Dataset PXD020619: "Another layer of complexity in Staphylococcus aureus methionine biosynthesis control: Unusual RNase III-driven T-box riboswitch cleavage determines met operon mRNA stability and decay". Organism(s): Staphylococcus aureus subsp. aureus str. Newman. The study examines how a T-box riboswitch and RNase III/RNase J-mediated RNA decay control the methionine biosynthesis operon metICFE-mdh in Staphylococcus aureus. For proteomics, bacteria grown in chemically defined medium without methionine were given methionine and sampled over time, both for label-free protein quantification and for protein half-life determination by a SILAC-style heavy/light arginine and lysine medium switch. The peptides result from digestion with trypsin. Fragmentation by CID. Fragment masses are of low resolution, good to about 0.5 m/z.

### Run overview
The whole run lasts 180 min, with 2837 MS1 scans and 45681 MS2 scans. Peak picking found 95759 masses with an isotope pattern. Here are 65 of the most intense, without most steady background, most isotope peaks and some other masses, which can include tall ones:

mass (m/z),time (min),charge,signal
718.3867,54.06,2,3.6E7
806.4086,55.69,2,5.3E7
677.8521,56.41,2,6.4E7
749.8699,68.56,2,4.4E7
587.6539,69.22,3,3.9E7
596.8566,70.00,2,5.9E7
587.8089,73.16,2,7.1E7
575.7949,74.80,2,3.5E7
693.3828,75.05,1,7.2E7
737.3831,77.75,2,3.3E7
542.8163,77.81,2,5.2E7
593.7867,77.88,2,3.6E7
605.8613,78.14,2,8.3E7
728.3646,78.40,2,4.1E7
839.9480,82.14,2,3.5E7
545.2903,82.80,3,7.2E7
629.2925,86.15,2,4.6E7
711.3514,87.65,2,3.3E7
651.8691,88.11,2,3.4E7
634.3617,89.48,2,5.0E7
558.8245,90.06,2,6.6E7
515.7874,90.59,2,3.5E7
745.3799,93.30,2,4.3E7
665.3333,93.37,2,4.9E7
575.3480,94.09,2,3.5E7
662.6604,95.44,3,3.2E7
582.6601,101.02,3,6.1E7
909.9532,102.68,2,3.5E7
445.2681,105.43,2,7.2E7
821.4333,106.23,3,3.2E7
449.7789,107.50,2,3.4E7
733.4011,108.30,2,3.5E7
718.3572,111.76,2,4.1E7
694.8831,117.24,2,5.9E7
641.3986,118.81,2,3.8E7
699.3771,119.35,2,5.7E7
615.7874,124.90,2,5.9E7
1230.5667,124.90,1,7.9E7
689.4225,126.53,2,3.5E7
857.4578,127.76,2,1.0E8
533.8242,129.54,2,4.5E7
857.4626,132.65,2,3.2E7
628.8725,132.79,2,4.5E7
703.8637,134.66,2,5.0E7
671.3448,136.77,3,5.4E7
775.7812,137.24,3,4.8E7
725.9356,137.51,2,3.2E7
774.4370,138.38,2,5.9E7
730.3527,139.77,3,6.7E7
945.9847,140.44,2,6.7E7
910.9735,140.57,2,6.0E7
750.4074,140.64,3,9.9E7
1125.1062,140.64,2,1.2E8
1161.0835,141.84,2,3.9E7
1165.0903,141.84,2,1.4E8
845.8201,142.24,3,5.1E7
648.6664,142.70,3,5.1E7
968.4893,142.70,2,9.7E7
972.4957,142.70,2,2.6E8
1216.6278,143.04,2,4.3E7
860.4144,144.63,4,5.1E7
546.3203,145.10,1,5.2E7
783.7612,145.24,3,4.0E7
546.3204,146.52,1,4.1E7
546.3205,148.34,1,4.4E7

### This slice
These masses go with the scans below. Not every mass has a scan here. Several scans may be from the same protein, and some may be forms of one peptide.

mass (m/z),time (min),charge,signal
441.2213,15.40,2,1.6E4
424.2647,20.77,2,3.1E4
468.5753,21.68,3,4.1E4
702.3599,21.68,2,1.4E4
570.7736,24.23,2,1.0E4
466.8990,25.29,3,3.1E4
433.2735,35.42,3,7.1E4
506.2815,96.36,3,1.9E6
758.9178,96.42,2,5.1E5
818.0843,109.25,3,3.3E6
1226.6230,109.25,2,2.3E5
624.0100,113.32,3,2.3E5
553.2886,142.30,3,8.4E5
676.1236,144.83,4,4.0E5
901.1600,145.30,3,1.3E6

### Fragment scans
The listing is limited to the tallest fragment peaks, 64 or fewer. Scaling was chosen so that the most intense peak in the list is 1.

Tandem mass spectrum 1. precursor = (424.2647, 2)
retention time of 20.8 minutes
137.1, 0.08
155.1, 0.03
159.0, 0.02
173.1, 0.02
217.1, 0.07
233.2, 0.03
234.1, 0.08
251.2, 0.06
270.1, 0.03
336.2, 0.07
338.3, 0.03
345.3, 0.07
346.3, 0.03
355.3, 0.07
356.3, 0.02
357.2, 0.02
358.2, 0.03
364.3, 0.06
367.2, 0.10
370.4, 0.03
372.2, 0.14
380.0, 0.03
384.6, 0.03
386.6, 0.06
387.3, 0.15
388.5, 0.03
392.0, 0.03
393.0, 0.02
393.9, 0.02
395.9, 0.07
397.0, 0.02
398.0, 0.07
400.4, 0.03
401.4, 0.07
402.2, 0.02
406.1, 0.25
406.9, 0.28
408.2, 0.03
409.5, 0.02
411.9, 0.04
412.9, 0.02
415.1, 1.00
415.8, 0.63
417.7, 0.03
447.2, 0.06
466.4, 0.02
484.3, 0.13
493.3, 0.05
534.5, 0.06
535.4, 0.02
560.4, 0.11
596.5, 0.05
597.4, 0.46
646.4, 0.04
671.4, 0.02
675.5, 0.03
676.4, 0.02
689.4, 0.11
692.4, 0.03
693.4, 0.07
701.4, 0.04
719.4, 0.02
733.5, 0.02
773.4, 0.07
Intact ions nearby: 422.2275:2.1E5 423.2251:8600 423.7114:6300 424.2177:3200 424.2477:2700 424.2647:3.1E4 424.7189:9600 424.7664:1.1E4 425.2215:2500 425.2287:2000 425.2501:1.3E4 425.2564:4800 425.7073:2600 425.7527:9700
Proposed peptide: NK(+8.01)IESLK(+8.01) (prob. 0.99)
Explained peaks:
137.1, 0.08 (y1-H2O)
155.1, 0.03 (y1)
159.0, 0.02 (?)
173.1, 0.02 (?)
217.1, 0.07 (?)
233.2, 0.03 (b2-H2O)
234.1, 0.08 (b2-NH3)
251.2, 0.06 (?)
270.1, 0.03 (?)
336.2, 0.07 (a3)
338.3, 0.03 (?)
345.3, 0.07 (?)
346.3, 0.03 (?)
355.3, 0.07 (y3)
356.3, 0.02 (y3 iso1)
357.2, 0.02 (?)
358.2, 0.03 (?)
364.3, 0.06 (b3)
367.2, 0.10 (y6^2+)
370.4, 0.03 (?)
372.2, 0.14 (?)
380.0, 0.03 (?)
384.6, 0.03 (?)
386.6, 0.06 (?)
387.3, 0.15 (?)
388.5, 0.03 (?)
392.0, 0.03 (?)
393.0, 0.02 (?)
393.9, 0.02 (?)
395.9, 0.07 (?)
397.0, 0.02 (?)
398.0, 0.07 (?)
400.4, 0.03 (?)
401.4, 0.07 (?)
402.2, 0.02 (?)
406.1, 0.25 (?)
406.9, 0.28 (?)
408.2, 0.03 (?)
409.5, 0.02 (?)
411.9, 0.04 (?)
412.9, 0.02 (?)
415.1, 1.00 (p-H2O^2+)
415.8, 0.63 (?)
417.7, 0.03 (?)
447.2, 0.06 (?)
466.4, 0.02 (y4-H2O)
484.3, 0.13 (y4)
493.3, 0.05 (b4)
534.5, 0.06 (?)
535.4, 0.02 (?)
560.4, 0.11 (?)
596.5, 0.05 (?)
597.4, 0.46 (y5)
646.4, 0.04 (?)
671.4, 0.02 (?)
675.5, 0.03 (b6-H2O)
676.4, 0.02 (?)
689.4, 0.11 (?)
692.4, 0.03 (?)
693.4, 0.07 (b6)
701.4, 0.04 (?)
719.4, 0.02 (?)
733.5, 0.02 (y6)
773.4, 0.07 (?)

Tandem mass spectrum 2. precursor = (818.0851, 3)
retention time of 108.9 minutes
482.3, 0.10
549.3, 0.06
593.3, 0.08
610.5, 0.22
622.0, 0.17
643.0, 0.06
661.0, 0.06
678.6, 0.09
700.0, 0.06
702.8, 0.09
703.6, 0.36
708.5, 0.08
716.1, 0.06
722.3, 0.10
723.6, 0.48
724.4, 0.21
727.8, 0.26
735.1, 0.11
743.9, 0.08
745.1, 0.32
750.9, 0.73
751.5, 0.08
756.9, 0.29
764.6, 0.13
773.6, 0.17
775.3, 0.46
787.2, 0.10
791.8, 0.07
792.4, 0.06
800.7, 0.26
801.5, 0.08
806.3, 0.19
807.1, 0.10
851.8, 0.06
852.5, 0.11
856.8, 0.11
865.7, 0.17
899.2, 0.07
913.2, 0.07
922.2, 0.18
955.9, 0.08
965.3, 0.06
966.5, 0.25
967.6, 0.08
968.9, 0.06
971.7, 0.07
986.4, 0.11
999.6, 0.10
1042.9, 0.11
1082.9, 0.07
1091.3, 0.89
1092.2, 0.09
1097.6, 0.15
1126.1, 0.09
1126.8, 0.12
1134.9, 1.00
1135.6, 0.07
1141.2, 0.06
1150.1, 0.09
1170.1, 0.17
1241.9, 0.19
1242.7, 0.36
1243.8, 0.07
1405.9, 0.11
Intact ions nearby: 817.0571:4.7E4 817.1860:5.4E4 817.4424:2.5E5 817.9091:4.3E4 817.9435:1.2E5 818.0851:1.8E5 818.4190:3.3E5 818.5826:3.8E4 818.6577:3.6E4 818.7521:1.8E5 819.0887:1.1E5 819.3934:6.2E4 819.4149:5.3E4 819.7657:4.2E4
Proposed peptide: IASPSSITHFNSLMNEIQNNVK(+8.01) (prob. 0.99)
Explained peaks:
482.3, 0.10 (y4)
549.3, 0.06 (?)
593.3, 0.08 (y5-NH3)
610.5, 0.22 (y5)
622.0, 0.17 (b12^2+)
643.0, 0.06 (?)
661.0, 0.06 (?)
678.6, 0.09 (b13^2+)
700.0, 0.06 (?)
702.8, 0.09 (?)
703.6, 0.36 (?)
708.5, 0.08 (?)
716.1, 0.06 (?)
722.3, 0.10 (?)
723.6, 0.48 (y6)
724.4, 0.21 (?)
727.8, 0.26 (?)
735.1, 0.11 (b14-H2O^2+)
743.9, 0.08 (b14^2+)
745.1, 0.32 (?)
750.9, 0.73 (?)
751.5, 0.08 (?)
756.9, 0.29 (y20^3+)
764.6, 0.13 (?)
773.6, 0.17 (?)
775.3, 0.46 (?)
787.2, 0.10 (?)
791.8, 0.07 (?)
792.4, 0.06 (?)
800.7, 0.26 (?)
801.5, 0.08 (?)
806.3, 0.19 (?)
807.1, 0.10 (?)
851.8, 0.06 (?)
852.5, 0.11 (y7)
856.8, 0.11 (?)
865.7, 0.17 (b16^2+)
899.2, 0.07 (y15^2+)
913.2, 0.07 (b17-H2O^2+)
922.2, 0.18 (b17^2+)
955.9, 0.08 (y16^2+)
965.3, 0.06 (?)
966.5, 0.25 (y8)
967.6, 0.08 (y8 iso1)
968.9, 0.06 (?)
971.7, 0.07 (?)
986.4, 0.11 (b18^2+)
999.6, 0.10 (?)
1042.9, 0.11 (y18^2+)
1082.9, 0.07 (?)
1091.3, 0.89 (y19^2+)
1092.2, 0.09 (?)
1097.6, 0.15 (y9)
1126.1, 0.09 (?)
1126.8, 0.12 (?)
1134.9, 1.00 (y20^2+)
1135.6, 0.07 (?)
1141.2, 0.06 (?)
1150.1, 0.09 (?)
1170.1, 0.17 (y21^2+)
1241.9, 0.19 (?)
1242.7, 0.36 (b12)
1243.8, 0.07 (b12 iso1)
1405.9, 0.11 (?)

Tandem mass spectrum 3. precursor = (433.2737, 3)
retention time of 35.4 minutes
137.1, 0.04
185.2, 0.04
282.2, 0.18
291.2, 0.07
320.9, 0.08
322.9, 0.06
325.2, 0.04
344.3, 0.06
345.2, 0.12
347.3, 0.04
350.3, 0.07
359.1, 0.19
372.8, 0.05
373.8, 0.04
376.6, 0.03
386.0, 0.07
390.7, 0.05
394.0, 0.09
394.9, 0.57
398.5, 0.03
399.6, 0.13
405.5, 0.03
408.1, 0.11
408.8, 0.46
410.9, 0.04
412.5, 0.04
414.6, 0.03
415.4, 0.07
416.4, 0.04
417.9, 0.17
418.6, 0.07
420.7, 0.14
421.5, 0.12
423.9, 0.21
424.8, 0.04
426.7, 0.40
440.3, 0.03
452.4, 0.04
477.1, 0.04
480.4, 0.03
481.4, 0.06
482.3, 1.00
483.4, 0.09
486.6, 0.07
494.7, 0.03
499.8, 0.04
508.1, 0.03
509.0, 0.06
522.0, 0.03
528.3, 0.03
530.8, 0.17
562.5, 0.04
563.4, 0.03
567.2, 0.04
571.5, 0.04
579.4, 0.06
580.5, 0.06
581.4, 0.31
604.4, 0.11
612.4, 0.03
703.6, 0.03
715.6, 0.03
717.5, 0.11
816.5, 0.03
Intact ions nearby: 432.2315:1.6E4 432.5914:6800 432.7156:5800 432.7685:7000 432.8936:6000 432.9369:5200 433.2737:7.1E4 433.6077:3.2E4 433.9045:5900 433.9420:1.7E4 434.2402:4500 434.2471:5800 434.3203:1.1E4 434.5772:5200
Proposed peptide: TK(+8.01)K(+8.01)TEIVSIPR(+10.01) (prob. 0.99)
Explained peaks:
137.1, 0.04 (?)
185.2, 0.04 (y1)
282.2, 0.18 (y2)
291.2, 0.07 (y5^2+)
320.9, 0.08 (?)
322.9, 0.06 (?)
325.2, 0.04 (?)
344.3, 0.06 (?)
345.2, 0.12 (?)
347.3, 0.04 (?)
350.3, 0.07 (?)
359.1, 0.19 (b6^2+)
372.8, 0.05 (?)
373.8, 0.04 (?)
376.6, 0.03 (?)
386.0, 0.07 (?)
390.7, 0.05 (?)
394.0, 0.09 (?)
394.9, 0.57 (?)
398.5, 0.03 (?)
399.6, 0.13 (y10^3+ or b7-H2O^2+)
405.5, 0.03 (?)
408.1, 0.11 (?)
408.8, 0.46 (b7^2+)
410.9, 0.04 (?)
412.5, 0.04 (?)
414.6, 0.03 (?)
415.4, 0.07 (?)
416.4, 0.04 (?)
417.9, 0.17 (?)
418.6, 0.07 (?)
420.7, 0.14 (?)
421.5, 0.12 (?)
423.9, 0.21 (?)
424.8, 0.04 (?)
426.7, 0.40 (?)
440.3, 0.03 (?)
452.4, 0.04 (b8^2+)
477.1, 0.04 (?)
480.4, 0.03 (?)
481.4, 0.06 (?)
482.3, 1.00 (y4)
483.4, 0.09 (y4 iso1)
486.6, 0.07 (?)
494.7, 0.03 (?)
499.8, 0.04 (?)
508.1, 0.03 (?)
509.0, 0.06 (b9^2+)
522.0, 0.03 (?)
528.3, 0.03 (?)
530.8, 0.17 (y9^2+)
562.5, 0.04 (?)
563.4, 0.03 (?)
567.2, 0.04 (?)
571.5, 0.04 (?)
579.4, 0.06 (?)
580.5, 0.06 (?)
581.4, 0.31 (y5)
604.4, 0.11 (b5)
612.4, 0.03 (?)
703.6, 0.03 (?)
715.6, 0.03 (?)
717.5, 0.11 (b6)
816.5, 0.03 (b7)

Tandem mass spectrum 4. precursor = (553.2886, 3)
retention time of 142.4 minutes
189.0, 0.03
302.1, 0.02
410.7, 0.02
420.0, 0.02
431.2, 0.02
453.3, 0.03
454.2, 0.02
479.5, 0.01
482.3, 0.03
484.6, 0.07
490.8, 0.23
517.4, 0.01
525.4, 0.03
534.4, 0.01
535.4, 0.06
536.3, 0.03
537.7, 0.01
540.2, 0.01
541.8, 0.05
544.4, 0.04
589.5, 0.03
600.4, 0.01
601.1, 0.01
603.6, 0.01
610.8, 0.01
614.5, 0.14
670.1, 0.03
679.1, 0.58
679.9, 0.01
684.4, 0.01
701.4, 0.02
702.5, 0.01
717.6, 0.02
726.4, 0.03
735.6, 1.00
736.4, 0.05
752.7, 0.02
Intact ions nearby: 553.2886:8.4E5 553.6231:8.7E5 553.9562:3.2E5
Proposed peptide: GMIELFEHTFGLQK(+8.01) (prob. 0.99)
Explained peaks:
189.0, 0.03 (b2)
302.1, 0.02 (b3)
410.7, 0.02 (?)
420.0, 0.02 (y7^2+)
431.2, 0.02 (?)
453.3, 0.03 (y4)
454.2, 0.02 (?)
479.5, 0.01 (?)
482.3, 0.03 (?)
484.6, 0.07 (?)
490.8, 0.23 (y12^3+)
517.4, 0.01 (?)
525.4, 0.03 (?)
534.4, 0.01 (?)
535.4, 0.06 (?)
536.3, 0.03 (?)
537.7, 0.01 (?)
540.2, 0.01 (?)
541.8, 0.05 (?)
544.4, 0.04 (b5)
589.5, 0.03 (?)
600.4, 0.01 (?)
601.1, 0.01 (?)
603.6, 0.01 (?)
610.8, 0.01 (?)
614.5, 0.14 (y10^2+)
670.1, 0.03 (?)
679.1, 0.58 (y11^2+)
679.9, 0.01 (?)
684.4, 0.01 (?)
701.4, 0.02 (?)
702.5, 0.01 (?)
717.6, 0.02 (?)
726.4, 0.03 (y12-H2O^2+)
735.6, 1.00 (y12^2+)
736.4, 0.05 (?)
752.7, 0.02 (b13^2+)

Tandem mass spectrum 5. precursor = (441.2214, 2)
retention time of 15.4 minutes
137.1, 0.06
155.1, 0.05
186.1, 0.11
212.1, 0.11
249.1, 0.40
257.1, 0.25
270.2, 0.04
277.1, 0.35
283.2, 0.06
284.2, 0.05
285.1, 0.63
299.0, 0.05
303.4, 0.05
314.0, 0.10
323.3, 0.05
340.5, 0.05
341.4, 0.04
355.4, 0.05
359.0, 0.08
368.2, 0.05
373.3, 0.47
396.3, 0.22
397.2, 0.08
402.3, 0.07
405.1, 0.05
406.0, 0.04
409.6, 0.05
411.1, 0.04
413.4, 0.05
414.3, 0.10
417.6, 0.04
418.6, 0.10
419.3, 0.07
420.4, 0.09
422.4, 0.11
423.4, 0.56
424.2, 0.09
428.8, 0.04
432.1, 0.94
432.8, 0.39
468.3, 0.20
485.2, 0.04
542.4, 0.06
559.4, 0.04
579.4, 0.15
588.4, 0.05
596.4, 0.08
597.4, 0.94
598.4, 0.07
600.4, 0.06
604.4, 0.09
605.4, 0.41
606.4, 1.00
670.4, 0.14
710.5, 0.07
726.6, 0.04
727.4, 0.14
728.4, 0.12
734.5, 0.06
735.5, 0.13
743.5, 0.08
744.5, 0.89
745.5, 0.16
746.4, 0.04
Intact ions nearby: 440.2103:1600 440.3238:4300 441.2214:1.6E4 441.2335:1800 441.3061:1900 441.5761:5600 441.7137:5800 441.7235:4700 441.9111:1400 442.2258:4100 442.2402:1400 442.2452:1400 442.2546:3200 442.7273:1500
Proposed peptide: HFEAGQGK(+8.01) (prob. 0.99)
Explained peaks:
137.1, 0.06 (y1-H2O)
155.1, 0.05 (y1)
186.1, 0.11 (?)
212.1, 0.11 (y2)
249.1, 0.40 (?)
257.1, 0.25 (a2)
270.2, 0.04 (?)
277.1, 0.35 (?)
283.2, 0.06 (?)
284.2, 0.05 (?)
285.1, 0.63 (b2)
299.0, 0.05 (?)
303.4, 0.05 (?)
314.0, 0.10 (?)
323.3, 0.05 (y3-NH3)
340.5, 0.05 (?)
341.4, 0.04 (?)
355.4, 0.05 (?)
359.0, 0.08 (?)
368.2, 0.05 (?)
373.3, 0.47 (?)
396.3, 0.22 (b3-H2O)
397.2, 0.08 (y4)
402.3, 0.07 (?)
405.1, 0.05 (?)
406.0, 0.04 (?)
409.6, 0.05 (?)
411.1, 0.04 (?)
413.4, 0.05 (?)
414.3, 0.10 (b3)
417.6, 0.04 (?)
418.6, 0.10 (?)
419.3, 0.07 (?)
420.4, 0.09 (?)
422.4, 0.11 (?)
423.4, 0.56 (?)
424.2, 0.09 (?)
428.8, 0.04 (?)
432.1, 0.94 (p-H2O^2+)
432.8, 0.39 (?)
468.3, 0.20 (y5)
485.2, 0.04 (b4)
542.4, 0.06 (b5)
559.4, 0.04 (?)
579.4, 0.15 (y6-H2O)
588.4, 0.05 (?)
596.4, 0.08 (?)
597.4, 0.94 (y6)
598.4, 0.07 (y6 iso1)
600.4, 0.06 (?)
604.4, 0.09 (?)
605.4, 0.41 (?)
606.4, 1.00 (?)
670.4, 0.14 (b6)
710.5, 0.07 (?)
726.6, 0.04 (?)
727.4, 0.14 (b7 or y7-NH3)
728.4, 0.12 (?)
734.5, 0.06 (?)
735.5, 0.13 (?)
743.5, 0.08 (?)
744.5, 0.89 (y7)
745.5, 0.16 (y7 iso1)
746.4, 0.04 (?)

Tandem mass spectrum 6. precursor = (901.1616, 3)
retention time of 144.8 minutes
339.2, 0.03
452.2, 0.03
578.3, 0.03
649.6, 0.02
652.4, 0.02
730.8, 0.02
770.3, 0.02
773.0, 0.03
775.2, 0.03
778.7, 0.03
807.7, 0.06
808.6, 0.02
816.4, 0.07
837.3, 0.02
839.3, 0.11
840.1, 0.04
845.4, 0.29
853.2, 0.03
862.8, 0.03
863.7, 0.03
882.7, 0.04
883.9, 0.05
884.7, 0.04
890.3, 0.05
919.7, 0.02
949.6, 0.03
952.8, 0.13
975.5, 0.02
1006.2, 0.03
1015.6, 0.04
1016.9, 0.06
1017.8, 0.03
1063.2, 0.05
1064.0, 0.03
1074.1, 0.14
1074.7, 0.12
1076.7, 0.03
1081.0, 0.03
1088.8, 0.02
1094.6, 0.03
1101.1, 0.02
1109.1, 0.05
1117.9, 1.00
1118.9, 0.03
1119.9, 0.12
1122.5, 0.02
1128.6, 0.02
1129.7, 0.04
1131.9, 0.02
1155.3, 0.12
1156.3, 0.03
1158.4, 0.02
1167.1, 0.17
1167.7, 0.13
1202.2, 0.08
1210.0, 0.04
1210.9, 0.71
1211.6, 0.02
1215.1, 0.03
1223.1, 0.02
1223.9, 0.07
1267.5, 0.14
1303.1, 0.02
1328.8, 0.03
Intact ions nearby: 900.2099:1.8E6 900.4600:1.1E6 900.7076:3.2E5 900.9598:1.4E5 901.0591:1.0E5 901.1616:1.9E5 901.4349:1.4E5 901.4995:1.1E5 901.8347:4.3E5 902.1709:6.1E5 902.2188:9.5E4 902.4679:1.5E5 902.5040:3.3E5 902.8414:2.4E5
Proposed peptide: GAQHALNLLGLATLSLLDTFSC(+57.02)NK(+8.01)K(+8.01) (prob. 0.90)
Explained peaks:
339.2, 0.03 (?)
452.2, 0.03 (?)
578.3, 0.03 (b6)
649.6, 0.02 (?)
652.4, 0.02 (y5)
730.8, 0.02 (?)
770.3, 0.02 (?)
773.0, 0.03 (?)
775.2, 0.03 (?)
778.7, 0.03 (?)
807.7, 0.06 (y14^2+)
808.6, 0.02 (?)
816.4, 0.07 (?)
837.3, 0.02 (?)
839.3, 0.11 (?)
840.1, 0.04 (?)
845.4, 0.29 (?)
853.2, 0.03 (?)
862.8, 0.03 (?)
863.7, 0.03 (?)
882.7, 0.04 (?)
883.9, 0.05 (?)
884.7, 0.04 (?)
890.3, 0.05 (?)
919.7, 0.02 (?)
949.6, 0.03 (?)
952.8, 0.13 (?)
975.5, 0.02 (b10)
1006.2, 0.03 (?)
1015.6, 0.04 (y8)
1016.9, 0.06 (?)
1017.8, 0.03 (?)
1063.2, 0.05 (?)
1064.0, 0.03 (?)
1074.1, 0.14 (?)
1074.7, 0.12 (?)
1076.7, 0.03 (?)
1081.0, 0.03 (?)
1088.8, 0.02 (?)
1094.6, 0.03 (?)
1101.1, 0.02 (?)
1109.1, 0.05 (?)
1117.9, 1.00 (?)
1118.9, 0.03 (?)
1119.9, 0.12 (?)
1122.5, 0.02 (?)
1128.6, 0.02 (y9)
1129.7, 0.04 (?)
1131.9, 0.02 (?)
1155.3, 0.12 (?)
1156.3, 0.03 (?)
1158.4, 0.02 (?)
1167.1, 0.17 (?)
1167.7, 0.13 (?)
1202.2, 0.08 (?)
1210.0, 0.04 (?)
1210.9, 0.71 (?)
1211.6, 0.02 (?)
1215.1, 0.03 (?)
1223.1, 0.02 (?)
1223.9, 0.07 (?)
1267.5, 0.14 (?)
1303.1, 0.02 (?)
1328.8, 0.03 (y11)

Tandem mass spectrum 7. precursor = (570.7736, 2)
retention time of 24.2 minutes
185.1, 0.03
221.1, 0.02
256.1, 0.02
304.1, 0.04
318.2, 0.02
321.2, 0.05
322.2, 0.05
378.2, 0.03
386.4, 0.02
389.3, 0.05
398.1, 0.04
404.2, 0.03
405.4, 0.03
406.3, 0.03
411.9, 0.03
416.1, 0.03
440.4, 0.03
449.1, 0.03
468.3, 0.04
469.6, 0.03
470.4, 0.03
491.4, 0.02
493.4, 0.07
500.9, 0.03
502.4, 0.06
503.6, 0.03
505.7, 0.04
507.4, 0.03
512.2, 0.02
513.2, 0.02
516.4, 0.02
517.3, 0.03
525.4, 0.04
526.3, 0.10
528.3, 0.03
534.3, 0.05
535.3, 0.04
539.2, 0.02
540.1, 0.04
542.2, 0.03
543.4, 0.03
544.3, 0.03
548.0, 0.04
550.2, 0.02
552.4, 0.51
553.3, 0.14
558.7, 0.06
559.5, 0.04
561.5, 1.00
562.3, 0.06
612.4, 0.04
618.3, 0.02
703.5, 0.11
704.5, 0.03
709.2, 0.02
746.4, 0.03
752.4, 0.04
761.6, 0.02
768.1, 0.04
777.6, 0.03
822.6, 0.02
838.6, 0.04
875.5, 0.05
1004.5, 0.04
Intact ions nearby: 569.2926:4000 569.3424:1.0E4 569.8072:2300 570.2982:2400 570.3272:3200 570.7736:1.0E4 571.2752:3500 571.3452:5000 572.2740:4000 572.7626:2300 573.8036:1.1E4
Proposed peptide: K(+8.01)EEGAGGDFGR(+10.01) (prob. 0.99)
Explained peaks:
185.1, 0.03 (y1)
221.1, 0.02 (?)
256.1, 0.02 (?)
304.1, 0.04 (?)
318.2, 0.02 (?)
321.2, 0.05 (?)
322.2, 0.05 (?)
378.2, 0.03 (b3-NH3)
386.4, 0.02 (?)
389.3, 0.05 (y3)
398.1, 0.04 (?)
404.2, 0.03 (?)
405.4, 0.03 (?)
406.3, 0.03 (?)
411.9, 0.03 (?)
416.1, 0.03 (?)
440.4, 0.03 (?)
449.1, 0.03 (?)
468.3, 0.04 (?)
469.6, 0.03 (?)
470.4, 0.03 (?)
491.4, 0.02 (?)
493.4, 0.07 (?)
500.9, 0.03 (?)
502.4, 0.06 (?)
503.6, 0.03 (?)
505.7, 0.04 (?)
507.4, 0.03 (?)
512.2, 0.02 (?)
513.2, 0.02 (?)
516.4, 0.02 (?)
517.3, 0.03 (?)
525.4, 0.04 (?)
526.3, 0.10 (?)
528.3, 0.03 (?)
534.3, 0.05 (?)
535.3, 0.04 (?)
539.2, 0.02 (?)
540.1, 0.04 (?)
542.2, 0.03 (?)
543.4, 0.03 (y5-H2O)
544.3, 0.03 (?)
548.0, 0.04 (?)
550.2, 0.02 (?)
552.4, 0.51 (a6)
553.3, 0.14 (?)
558.7, 0.06 (?)
559.5, 0.04 (?)
561.5, 1.00 (y5)
562.3, 0.06 (?)
612.4, 0.04 (?)
618.3, 0.02 (y6)
703.5, 0.11 (?)
704.5, 0.03 (?)
709.2, 0.02 (?)
746.4, 0.03 (y8)
752.4, 0.04 (b8)
761.6, 0.02 (?)
768.1, 0.04 (?)
777.6, 0.03 (?)
822.6, 0.02 (?)
838.6, 0.04 (?)
875.5, 0.05 (y9)
1004.5, 0.04 (y10)

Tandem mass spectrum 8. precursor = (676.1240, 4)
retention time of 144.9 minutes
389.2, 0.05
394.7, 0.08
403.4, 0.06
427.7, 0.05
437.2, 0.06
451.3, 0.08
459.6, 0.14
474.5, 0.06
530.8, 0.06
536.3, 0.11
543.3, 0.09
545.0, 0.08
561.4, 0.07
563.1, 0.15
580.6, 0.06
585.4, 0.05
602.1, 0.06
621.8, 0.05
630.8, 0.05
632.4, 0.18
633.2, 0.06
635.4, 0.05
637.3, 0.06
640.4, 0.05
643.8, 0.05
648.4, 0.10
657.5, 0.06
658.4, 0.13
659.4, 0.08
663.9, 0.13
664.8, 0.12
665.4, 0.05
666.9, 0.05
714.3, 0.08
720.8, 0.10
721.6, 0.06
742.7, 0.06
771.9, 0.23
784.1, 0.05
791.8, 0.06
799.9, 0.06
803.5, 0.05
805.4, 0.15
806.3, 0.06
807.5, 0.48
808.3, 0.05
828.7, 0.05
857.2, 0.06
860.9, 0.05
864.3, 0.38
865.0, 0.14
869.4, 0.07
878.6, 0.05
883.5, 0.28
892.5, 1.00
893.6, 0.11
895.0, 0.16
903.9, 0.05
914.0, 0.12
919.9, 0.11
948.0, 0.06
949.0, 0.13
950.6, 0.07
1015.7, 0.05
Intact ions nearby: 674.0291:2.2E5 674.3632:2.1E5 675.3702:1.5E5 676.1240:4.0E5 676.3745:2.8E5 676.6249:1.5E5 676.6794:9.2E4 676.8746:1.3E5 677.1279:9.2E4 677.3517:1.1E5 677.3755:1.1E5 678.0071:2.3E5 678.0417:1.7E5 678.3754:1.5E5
Proposed peptide: GAQHALNLLGLATLSLLDTFSC(+57.02)NK(+8.01)K(+8.01) (prob. 0.90)
Explained peaks:
389.2, 0.05 (?)
394.7, 0.08 (?)
403.4, 0.06 (?)
427.7, 0.05 (?)
437.2, 0.06 (?)
451.3, 0.08 (?)
459.6, 0.14 (b9^2+)
474.5, 0.06 (?)
530.8, 0.06 (?)
536.3, 0.11 (?)
543.3, 0.09 (?)
545.0, 0.08 (?)
561.4, 0.07 (?)
563.1, 0.15 (?)
580.6, 0.06 (?)
585.4, 0.05 (?)
602.1, 0.06 (?)
621.8, 0.05 (?)
630.8, 0.05 (?)
632.4, 0.18 (?)
633.2, 0.06 (?)
635.4, 0.05 (?)
637.3, 0.06 (?)
640.4, 0.05 (?)
643.8, 0.05 (?)
648.4, 0.10 (?)
657.5, 0.06 (?)
658.4, 0.13 (?)
659.4, 0.08 (?)
663.9, 0.13 (?)
664.8, 0.12 (?)
665.4, 0.05 (?)
666.9, 0.05 (?)
714.3, 0.08 (?)
720.8, 0.10 (?)
721.6, 0.06 (?)
742.7, 0.06 (?)
771.9, 0.23 (y13^2+)
784.1, 0.05 (?)
791.8, 0.06 (?)
799.9, 0.06 (?)
803.5, 0.05 (?)
805.4, 0.15 (b8)
806.3, 0.06 (b8 iso1)
807.5, 0.48 (y14^2+)
808.3, 0.05 (?)
828.7, 0.05 (?)
857.2, 0.06 (?)
860.9, 0.05 (?)
864.3, 0.38 (y15^2+)
865.0, 0.14 (?)
869.4, 0.07 (?)
878.6, 0.05 (?)
883.5, 0.28 (y7-NH3 or y16-H2O^2+)
892.5, 1.00 (y16^2+)
893.6, 0.11 (?)
895.0, 0.16 (?)
903.9, 0.05 (?)
914.0, 0.12 (?)
919.9, 0.11 (?)
948.0, 0.06 (?)
949.0, 0.13 (y17^2+)
950.6, 0.07 (?)
1015.7, 0.05 (?)

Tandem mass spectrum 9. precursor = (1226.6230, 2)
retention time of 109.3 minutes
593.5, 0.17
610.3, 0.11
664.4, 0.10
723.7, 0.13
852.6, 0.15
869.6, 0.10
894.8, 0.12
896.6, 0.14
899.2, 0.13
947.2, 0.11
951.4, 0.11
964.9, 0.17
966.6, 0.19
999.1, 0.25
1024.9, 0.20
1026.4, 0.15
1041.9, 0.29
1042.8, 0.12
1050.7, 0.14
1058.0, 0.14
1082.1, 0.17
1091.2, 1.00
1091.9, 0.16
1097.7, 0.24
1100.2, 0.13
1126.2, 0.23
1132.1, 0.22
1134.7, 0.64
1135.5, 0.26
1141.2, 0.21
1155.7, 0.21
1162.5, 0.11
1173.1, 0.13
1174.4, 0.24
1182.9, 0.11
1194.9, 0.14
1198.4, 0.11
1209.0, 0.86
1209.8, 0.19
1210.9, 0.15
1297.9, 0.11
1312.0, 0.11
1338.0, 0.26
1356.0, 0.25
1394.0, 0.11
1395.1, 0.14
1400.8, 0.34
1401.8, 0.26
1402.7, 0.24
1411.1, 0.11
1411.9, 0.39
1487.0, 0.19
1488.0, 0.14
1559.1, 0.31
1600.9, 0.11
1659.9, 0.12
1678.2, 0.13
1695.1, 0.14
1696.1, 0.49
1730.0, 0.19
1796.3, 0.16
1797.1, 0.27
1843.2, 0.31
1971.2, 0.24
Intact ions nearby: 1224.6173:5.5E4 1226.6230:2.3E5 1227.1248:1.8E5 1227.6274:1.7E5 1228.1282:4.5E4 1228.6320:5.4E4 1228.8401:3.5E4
The same neutral mass as scan 2, in a different charge state and at about the same time. Shared peaks include scan 2's y6, y7, y8, y9, y15^2+, y19^2+ and y20^2+.
Proposed peptide: IASPSSITHFNSLMNEIQNNVK(+8.01) (prob. 0.99)
Explained peaks:
593.5, 0.17 (y5-NH3)
610.3, 0.11 (?)
664.4, 0.10 (?)
723.7, 0.13 (y6)
852.6, 0.15 (y7)
869.6, 0.10 (?)
894.8, 0.12 (b9)
896.6, 0.14 (?)
899.2, 0.13 (y15^2+)
947.2, 0.11 (?)
951.4, 0.11 (?)
964.9, 0.17 (?)
966.6, 0.19 (y8)
999.1, 0.25 (?)
1024.9, 0.20 (?)
1026.4, 0.15 (?)
1041.9, 0.29 (b10)
1042.8, 0.12 (b10 iso1)
1050.7, 0.14 (?)
1058.0, 0.14 (?)
1082.1, 0.17 (?)
1091.2, 1.00 (y19^2+)
1091.9, 0.16 (?)
1097.7, 0.24 (y9)
1100.2, 0.13 (?)
1126.2, 0.23 (?)
1132.1, 0.22 (?)
1134.7, 0.64 (y20^2+)
1135.5, 0.26 (?)
1141.2, 0.21 (?)
1155.7, 0.21 (b11)
1162.5, 0.11 (?)
1173.1, 0.13 (?)
1174.4, 0.24 (?)
1182.9, 0.11 (?)
1194.9, 0.14 (?)
1198.4, 0.11 (?)
1209.0, 0.86 (?)
1209.8, 0.19 (?)
1210.9, 0.15 (y10)
1297.9, 0.11 (y11)
1312.0, 0.11 (?)
1338.0, 0.26 (b13-H2O)
1356.0, 0.25 (b13)
1394.0, 0.11 (?)
1395.1, 0.14 (?)
1400.8, 0.34 (?)
1401.8, 0.26 (?)
1402.7, 0.24 (?)
1411.1, 0.11 (?)
1411.9, 0.39 (y12)
1487.0, 0.19 (b14)
1488.0, 0.14 (b14 iso1)
1559.1, 0.31 (y13)
1600.9, 0.11 (b15)
1659.9, 0.12 (?)
1678.2, 0.13 (?)
1695.1, 0.14 (?)
1696.1, 0.49 (y14)
1730.0, 0.19 (b16)
1796.3, 0.16 (?)
1797.1, 0.27 (y15)
1843.2, 0.31 (b17)
1971.2, 0.24 (b18)

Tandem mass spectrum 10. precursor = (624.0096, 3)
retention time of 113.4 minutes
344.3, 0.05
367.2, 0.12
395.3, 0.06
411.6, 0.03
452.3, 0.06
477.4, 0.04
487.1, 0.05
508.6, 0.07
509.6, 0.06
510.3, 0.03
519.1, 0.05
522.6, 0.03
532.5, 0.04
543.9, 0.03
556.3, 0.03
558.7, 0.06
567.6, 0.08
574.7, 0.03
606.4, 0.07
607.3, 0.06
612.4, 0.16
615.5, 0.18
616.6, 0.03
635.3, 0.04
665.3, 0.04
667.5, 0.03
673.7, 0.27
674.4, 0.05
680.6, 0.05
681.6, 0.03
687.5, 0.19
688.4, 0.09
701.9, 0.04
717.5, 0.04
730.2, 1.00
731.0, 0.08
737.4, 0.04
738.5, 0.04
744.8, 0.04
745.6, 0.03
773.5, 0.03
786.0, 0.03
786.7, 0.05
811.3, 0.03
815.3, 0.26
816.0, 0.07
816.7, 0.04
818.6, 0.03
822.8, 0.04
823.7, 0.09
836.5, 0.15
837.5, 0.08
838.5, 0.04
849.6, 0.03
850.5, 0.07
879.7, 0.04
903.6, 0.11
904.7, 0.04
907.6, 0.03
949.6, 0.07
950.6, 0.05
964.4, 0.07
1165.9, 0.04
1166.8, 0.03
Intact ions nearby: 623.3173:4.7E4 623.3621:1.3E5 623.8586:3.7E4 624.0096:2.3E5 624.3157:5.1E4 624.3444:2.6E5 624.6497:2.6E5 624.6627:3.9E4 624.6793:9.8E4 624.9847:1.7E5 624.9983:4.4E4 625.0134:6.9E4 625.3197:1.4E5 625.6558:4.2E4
Proposed peptide: QLGIIDDVISEPLGGAHK(+8.01) (prob. 0.99)
Explained peaks:
344.3, 0.05 (?)
367.2, 0.12 (?)
395.3, 0.06 (b4-NH3)
411.6, 0.03 (?)
452.3, 0.06 (y9^2+)
477.4, 0.04 (y5)
487.1, 0.05 (?)
508.6, 0.07 (?)
509.6, 0.06 (?)
510.3, 0.03 (?)
519.1, 0.05 (?)
522.6, 0.03 (?)
532.5, 0.04 (?)
543.9, 0.03 (?)
556.3, 0.03 (?)
558.7, 0.06 (?)
567.6, 0.08 (?)
574.7, 0.03 (?)
606.4, 0.07 (?)
607.3, 0.06 (?)
612.4, 0.16 (a6)
615.5, 0.18 (?)
616.6, 0.03 (?)
635.3, 0.04 (?)
665.3, 0.04 (?)
667.5, 0.03 (?)
673.7, 0.27 (y13^2+)
674.4, 0.05 (?)
680.6, 0.05 (?)
681.6, 0.03 (?)
687.5, 0.19 (y7)
688.4, 0.09 (y7 iso1)
701.9, 0.04 (?)
717.5, 0.04 (?)
730.2, 1.00 (y14^2+)
731.0, 0.08 (?)
737.4, 0.04 (?)
738.5, 0.04 (?)
744.8, 0.04 (?)
745.6, 0.03 (?)
773.5, 0.03 (?)
786.0, 0.03 (?)
786.7, 0.05 (y15^2+)
811.3, 0.03 (?)
815.3, 0.26 (y16^2+)
816.0, 0.07 (?)
816.7, 0.04 (?)
818.6, 0.03 (?)
822.8, 0.04 (?)
823.7, 0.09 (?)
836.5, 0.15 (b8-H2O)
837.5, 0.08 (?)
838.5, 0.04 (?)
849.6, 0.03 (?)
850.5, 0.07 (?)
879.7, 0.04 (?)
903.6, 0.11 (y9)
904.7, 0.04 (y9 iso1)
907.6, 0.03 (?)
949.6, 0.07 (?)
950.6, 0.05 (?)
964.4, 0.07 (?)
1165.9, 0.04 (?)
1166.8, 0.03 (?)

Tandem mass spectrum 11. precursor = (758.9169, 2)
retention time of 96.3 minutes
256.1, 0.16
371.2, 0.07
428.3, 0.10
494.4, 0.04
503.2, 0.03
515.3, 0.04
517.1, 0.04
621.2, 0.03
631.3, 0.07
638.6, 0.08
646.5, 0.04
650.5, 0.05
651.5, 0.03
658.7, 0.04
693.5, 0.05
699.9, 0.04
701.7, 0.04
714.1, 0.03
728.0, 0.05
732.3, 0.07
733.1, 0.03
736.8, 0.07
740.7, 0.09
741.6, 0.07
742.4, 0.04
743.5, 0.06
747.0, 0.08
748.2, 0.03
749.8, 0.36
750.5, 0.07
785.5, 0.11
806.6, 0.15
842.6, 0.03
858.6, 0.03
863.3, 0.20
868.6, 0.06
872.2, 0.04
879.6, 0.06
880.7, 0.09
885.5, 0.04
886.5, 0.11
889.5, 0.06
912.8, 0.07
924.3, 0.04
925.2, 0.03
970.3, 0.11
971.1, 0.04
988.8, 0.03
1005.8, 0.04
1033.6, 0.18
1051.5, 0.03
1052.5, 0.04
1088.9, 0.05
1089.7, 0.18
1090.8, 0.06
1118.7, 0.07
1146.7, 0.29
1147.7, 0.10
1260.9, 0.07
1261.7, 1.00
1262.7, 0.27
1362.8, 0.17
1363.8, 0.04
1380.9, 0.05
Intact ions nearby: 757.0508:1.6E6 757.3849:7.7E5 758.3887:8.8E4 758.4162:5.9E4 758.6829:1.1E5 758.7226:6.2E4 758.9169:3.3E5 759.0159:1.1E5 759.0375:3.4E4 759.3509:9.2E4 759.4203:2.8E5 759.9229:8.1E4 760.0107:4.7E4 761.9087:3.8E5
Proposed peptide: FNR(+10.01)PIFTFIDTK(+8.01) (prob. 0.99)
Explained peaks:
256.1, 0.16 (y2)
371.2, 0.07 (y3)
428.3, 0.10 (b3)
494.4, 0.04 (?)
503.2, 0.03 (?)
515.3, 0.04 (?)
517.1, 0.04 (?)
621.2, 0.03 (?)
631.3, 0.07 (y5)
638.6, 0.08 (b5)
646.5, 0.04 (?)
650.5, 0.05 (?)
651.5, 0.03 (?)
658.7, 0.04 (?)
693.5, 0.05 (?)
699.9, 0.04 (?)
701.7, 0.04 (?)
714.1, 0.03 (?)
728.0, 0.05 (?)
732.3, 0.07 (?)
733.1, 0.03 (?)
736.8, 0.07 (?)
740.7, 0.09 (?)
741.6, 0.07 (?)
742.4, 0.04 (?)
743.5, 0.06 (?)
747.0, 0.08 (?)
748.2, 0.03 (?)
749.8, 0.36 (p-H2O^2+)
750.5, 0.07 (?)
785.5, 0.11 (b6)
806.6, 0.15 (?)
842.6, 0.03 (?)
858.6, 0.03 (a7)
863.3, 0.20 (?)
868.6, 0.06 (b7-H2O)
872.2, 0.04 (?)
879.6, 0.06 (y7)
880.7, 0.09 (?)
885.5, 0.04 (?)
886.5, 0.11 (b7)
889.5, 0.06 (?)
912.8, 0.07 (?)
924.3, 0.04 (?)
925.2, 0.03 (?)
970.3, 0.11 (?)
971.1, 0.04 (?)
988.8, 0.03 (?)
1005.8, 0.04 (?)
1033.6, 0.18 (b8)
1051.5, 0.03 (?)
1052.5, 0.04 (?)
1088.9, 0.05 (?)
1089.7, 0.18 (y9)
1090.8, 0.06 (y9 iso1)
1118.7, 0.07 (a9)
1146.7, 0.29 (b9)
1147.7, 0.10 (b9 iso1)
1260.9, 0.07 (?)
1261.7, 1.00 (b10)
1262.7, 0.27 (b10 iso1)
1362.8, 0.17 (b11)
1363.8, 0.04 (b11 iso1)
1380.9, 0.05 (?)

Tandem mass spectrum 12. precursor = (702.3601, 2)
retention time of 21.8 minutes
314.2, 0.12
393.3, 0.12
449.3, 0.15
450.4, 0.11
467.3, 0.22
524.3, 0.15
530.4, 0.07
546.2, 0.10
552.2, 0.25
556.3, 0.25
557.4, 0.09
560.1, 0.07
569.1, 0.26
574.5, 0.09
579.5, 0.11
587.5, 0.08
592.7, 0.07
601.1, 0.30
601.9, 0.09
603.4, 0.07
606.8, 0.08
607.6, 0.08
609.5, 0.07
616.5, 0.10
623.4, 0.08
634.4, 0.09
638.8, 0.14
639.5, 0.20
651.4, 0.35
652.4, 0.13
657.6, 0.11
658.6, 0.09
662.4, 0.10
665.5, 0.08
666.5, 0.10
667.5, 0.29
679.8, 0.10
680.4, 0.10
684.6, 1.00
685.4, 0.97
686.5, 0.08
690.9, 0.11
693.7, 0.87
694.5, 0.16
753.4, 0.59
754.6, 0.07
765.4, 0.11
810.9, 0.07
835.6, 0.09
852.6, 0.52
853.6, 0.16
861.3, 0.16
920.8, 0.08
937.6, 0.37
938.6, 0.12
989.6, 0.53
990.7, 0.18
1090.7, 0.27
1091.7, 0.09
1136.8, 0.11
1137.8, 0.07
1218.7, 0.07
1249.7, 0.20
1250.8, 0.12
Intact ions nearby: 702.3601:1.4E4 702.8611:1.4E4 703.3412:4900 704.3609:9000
Proposed peptide: GQQTHVNGDQALK(+8.01) (prob. 0.99)
Explained peaks:
314.2, 0.12 (b3)
393.3, 0.12 (?)
449.3, 0.15 (y4-H2O)
450.4, 0.11 (?)
467.3, 0.22 (y4)
524.3, 0.15 (a5)
530.4, 0.07 (?)
546.2, 0.10 (?)
552.2, 0.25 (b5)
556.3, 0.25 (?)
557.4, 0.09 (?)
560.1, 0.07 (?)
569.1, 0.26 (?)
574.5, 0.09 (?)
579.5, 0.11 (?)
587.5, 0.08 (?)
592.7, 0.07 (?)
601.1, 0.30 (y11-H2O^2+)
601.9, 0.09 (?)
603.4, 0.07 (?)
606.8, 0.08 (?)
607.6, 0.08 (?)
609.5, 0.07 (?)
616.5, 0.10 (?)
623.4, 0.08 (?)
634.4, 0.09 (b6-NH3)
638.8, 0.14 (?)
639.5, 0.20 (y6)
651.4, 0.35 (b6)
652.4, 0.13 (b6 iso1)
657.6, 0.11 (?)
658.6, 0.09 (?)
662.4, 0.10 (?)
665.5, 0.08 (?)
666.5, 0.10 (?)
667.5, 0.29 (?)
679.8, 0.10 (?)
680.4, 0.10 (?)
684.6, 1.00 (?)
685.4, 0.97 (?)
686.5, 0.08 (?)
690.9, 0.11 (?)
693.7, 0.87 (p-H2O^2+)
694.5, 0.16 (?)
753.4, 0.59 (y7)
754.6, 0.07 (y7 iso1)
765.4, 0.11 (b7)
810.9, 0.07 (?)
835.6, 0.09 (y8-NH3)
852.6, 0.52 (y8)
853.6, 0.16 (y8 iso1)
861.3, 0.16 (?)
920.8, 0.08 (?)
937.6, 0.37 (b9)
938.6, 0.12 (b9 iso1)
989.6, 0.53 (y9)
990.7, 0.18 (y9 iso1)
1090.7, 0.27 (y10)
1091.7, 0.09 (y10 iso1)
1136.8, 0.11 (b11)
1137.8, 0.07 (b11 iso1)
1218.7, 0.07 (y11)
1249.7, 0.20 (b12)
1250.8, 0.12 (b12 iso1)

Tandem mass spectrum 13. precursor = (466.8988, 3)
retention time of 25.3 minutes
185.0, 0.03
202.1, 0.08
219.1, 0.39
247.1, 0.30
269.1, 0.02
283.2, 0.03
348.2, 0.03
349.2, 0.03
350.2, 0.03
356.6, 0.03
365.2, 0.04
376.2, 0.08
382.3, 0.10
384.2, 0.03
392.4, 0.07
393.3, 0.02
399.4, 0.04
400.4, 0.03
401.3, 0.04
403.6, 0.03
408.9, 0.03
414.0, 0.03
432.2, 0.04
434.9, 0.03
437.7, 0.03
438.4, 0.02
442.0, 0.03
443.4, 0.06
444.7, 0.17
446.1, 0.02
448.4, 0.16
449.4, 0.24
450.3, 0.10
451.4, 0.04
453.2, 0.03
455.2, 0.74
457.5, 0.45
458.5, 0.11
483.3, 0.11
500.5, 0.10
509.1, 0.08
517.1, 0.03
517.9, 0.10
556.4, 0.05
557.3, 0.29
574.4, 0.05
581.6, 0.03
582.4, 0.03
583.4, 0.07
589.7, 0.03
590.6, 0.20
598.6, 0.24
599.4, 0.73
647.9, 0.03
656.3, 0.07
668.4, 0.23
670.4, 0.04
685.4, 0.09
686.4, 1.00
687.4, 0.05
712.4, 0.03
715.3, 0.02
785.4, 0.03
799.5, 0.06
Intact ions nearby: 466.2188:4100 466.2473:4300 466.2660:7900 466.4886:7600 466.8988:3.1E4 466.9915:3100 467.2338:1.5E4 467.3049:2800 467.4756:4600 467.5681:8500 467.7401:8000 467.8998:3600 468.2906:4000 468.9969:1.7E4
Proposed peptide: SNYK(+8.01)DANDTINK(+8.01) (prob. 0.99)
Explained peaks:
185.0, 0.03 (?)
202.1, 0.08 (b2)
219.1, 0.39 (?)
247.1, 0.30 (?)
269.1, 0.02 (y2)
283.2, 0.03 (?)
348.2, 0.03 (?)
349.2, 0.03 (?)
350.2, 0.03 (?)
356.6, 0.03 (?)
365.2, 0.04 (?)
376.2, 0.08 (?)
382.3, 0.10 (y3)
384.2, 0.03 (?)
392.4, 0.07 (?)
393.3, 0.02 (?)
399.4, 0.04 (?)
400.4, 0.03 (?)
401.3, 0.04 (?)
403.6, 0.03 (?)
408.9, 0.03 (?)
414.0, 0.03 (?)
432.2, 0.04 (?)
434.9, 0.03 (?)
437.7, 0.03 (?)
438.4, 0.02 (?)
442.0, 0.03 (?)
443.4, 0.06 (?)
444.7, 0.17 (?)
446.1, 0.02 (?)
448.4, 0.16 (?)
449.4, 0.24 (?)
450.3, 0.10 (?)
451.4, 0.04 (?)
453.2, 0.03 (?)
455.2, 0.74 (?)
457.5, 0.45 (?)
458.5, 0.11 (?)
483.3, 0.11 (y4)
500.5, 0.10 (b9-H2O^2+)
509.1, 0.08 (?)
517.1, 0.03 (?)
517.9, 0.10 (y9^2+)
556.4, 0.05 (?)
557.3, 0.29 (?)
574.4, 0.05 (?)
581.6, 0.03 (?)
582.4, 0.03 (?)
583.4, 0.07 (?)
589.7, 0.03 (?)
590.6, 0.20 (y10-H2O^2+)
598.6, 0.24 (?)
599.4, 0.73 (y10^2+)
647.9, 0.03 (?)
656.3, 0.07 (?)
668.4, 0.23 (?)
670.4, 0.04 (?)
685.4, 0.09 (?)
686.4, 1.00 (?)
687.4, 0.05 (?)
712.4, 0.03 (y6)
715.3, 0.02 (?)
785.4, 0.03 (?)
799.5, 0.06 (?)

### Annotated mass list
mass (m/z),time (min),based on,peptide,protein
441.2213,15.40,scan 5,HFEAGQGK(+8.01),Uncharacterized protein (A0A0H3KAQ6)
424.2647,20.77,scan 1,NK(+8.01)IESLK(+8.01),accA
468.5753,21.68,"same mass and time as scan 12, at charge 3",GQQTHVNGDQALK(+8.01),Cell envelope-related transcriptional attenuator (A0A0H3KIE3)
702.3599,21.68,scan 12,GQQTHVNGDQALK(+8.01),Cell envelope-related transcriptional attenuator (A0A0H3KIE3)
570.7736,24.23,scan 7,K(+8.01)EEGAGGDFGR(+10.01),Cell envelope-related transcriptional attenuator (A0A0H3KIE3)
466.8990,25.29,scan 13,SNYK(+8.01)DANDTINK(+8.01),Cell envelope-related transcriptional attenuator (A0A0H3KIE3)
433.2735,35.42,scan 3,TK(+8.01)K(+8.01)TEIVSIPR(+10.01),Cell envelope-related transcriptional attenuator (A0A0H3KIE3)
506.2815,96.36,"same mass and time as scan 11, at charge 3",FNR(+10.01)PIFTFIDTK(+8.01),accA
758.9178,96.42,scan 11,FNR(+10.01)PIFTFIDTK(+8.01),accA
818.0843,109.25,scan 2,IASPSSITHFNSLMNEIQNNVK(+8.01),Cell envelope-related transcriptional attenuator (A0A0H3KIE3)
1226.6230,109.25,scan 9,IASPSSITHFNSLMNEIQNNVK(+8.01),Cell envelope-related transcriptional attenuator (A0A0H3KIE3)
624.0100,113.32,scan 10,QLGIIDDVISEPLGGAHK(+8.01),accA
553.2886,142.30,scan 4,GMIELFEHTFGLQK(+8.01),Uncharacterized protein (A0A0H3KAQ6)
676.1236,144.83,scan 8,GAQHALNLLGLATLSLLDTFSC(+57.02)NK(+8.01)K(+8.01),Uncharacterized protein (A0A0H3KAQ6)
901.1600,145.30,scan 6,GAQHALNLLGLATLSLLDTFSC(+57.02)NK(+8.01)K(+8.01),Uncharacterized protein (A0A0H3KAQ6)

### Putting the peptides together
- Scans 1, 10 and 11: 3 peptides of Acetyl-coenzyme A carboxylase carboxyl transferase subunit alpha (accA, A6QHN4). These scans cover residues 13-19, 146-157 and 253-270 of its 314 residues.
- Scans 2, 3, 7, 9, 12 and 13: 5 peptides of Cell envelope-related transcriptional attenuator (NWMN_2211, A0A0H3KIE3). These scans cover residues 103-113, 191-203, 209-219, 234-255 and 268-279 of its 315 residues.
- Scans 4, 5, 6 and 8: 3 peptides of Uncharacterized protein (NWMN_2557, A0A0H3KAQ6). These scans cover residues 28-41, 86-93 and 95-119 of its 119 residues.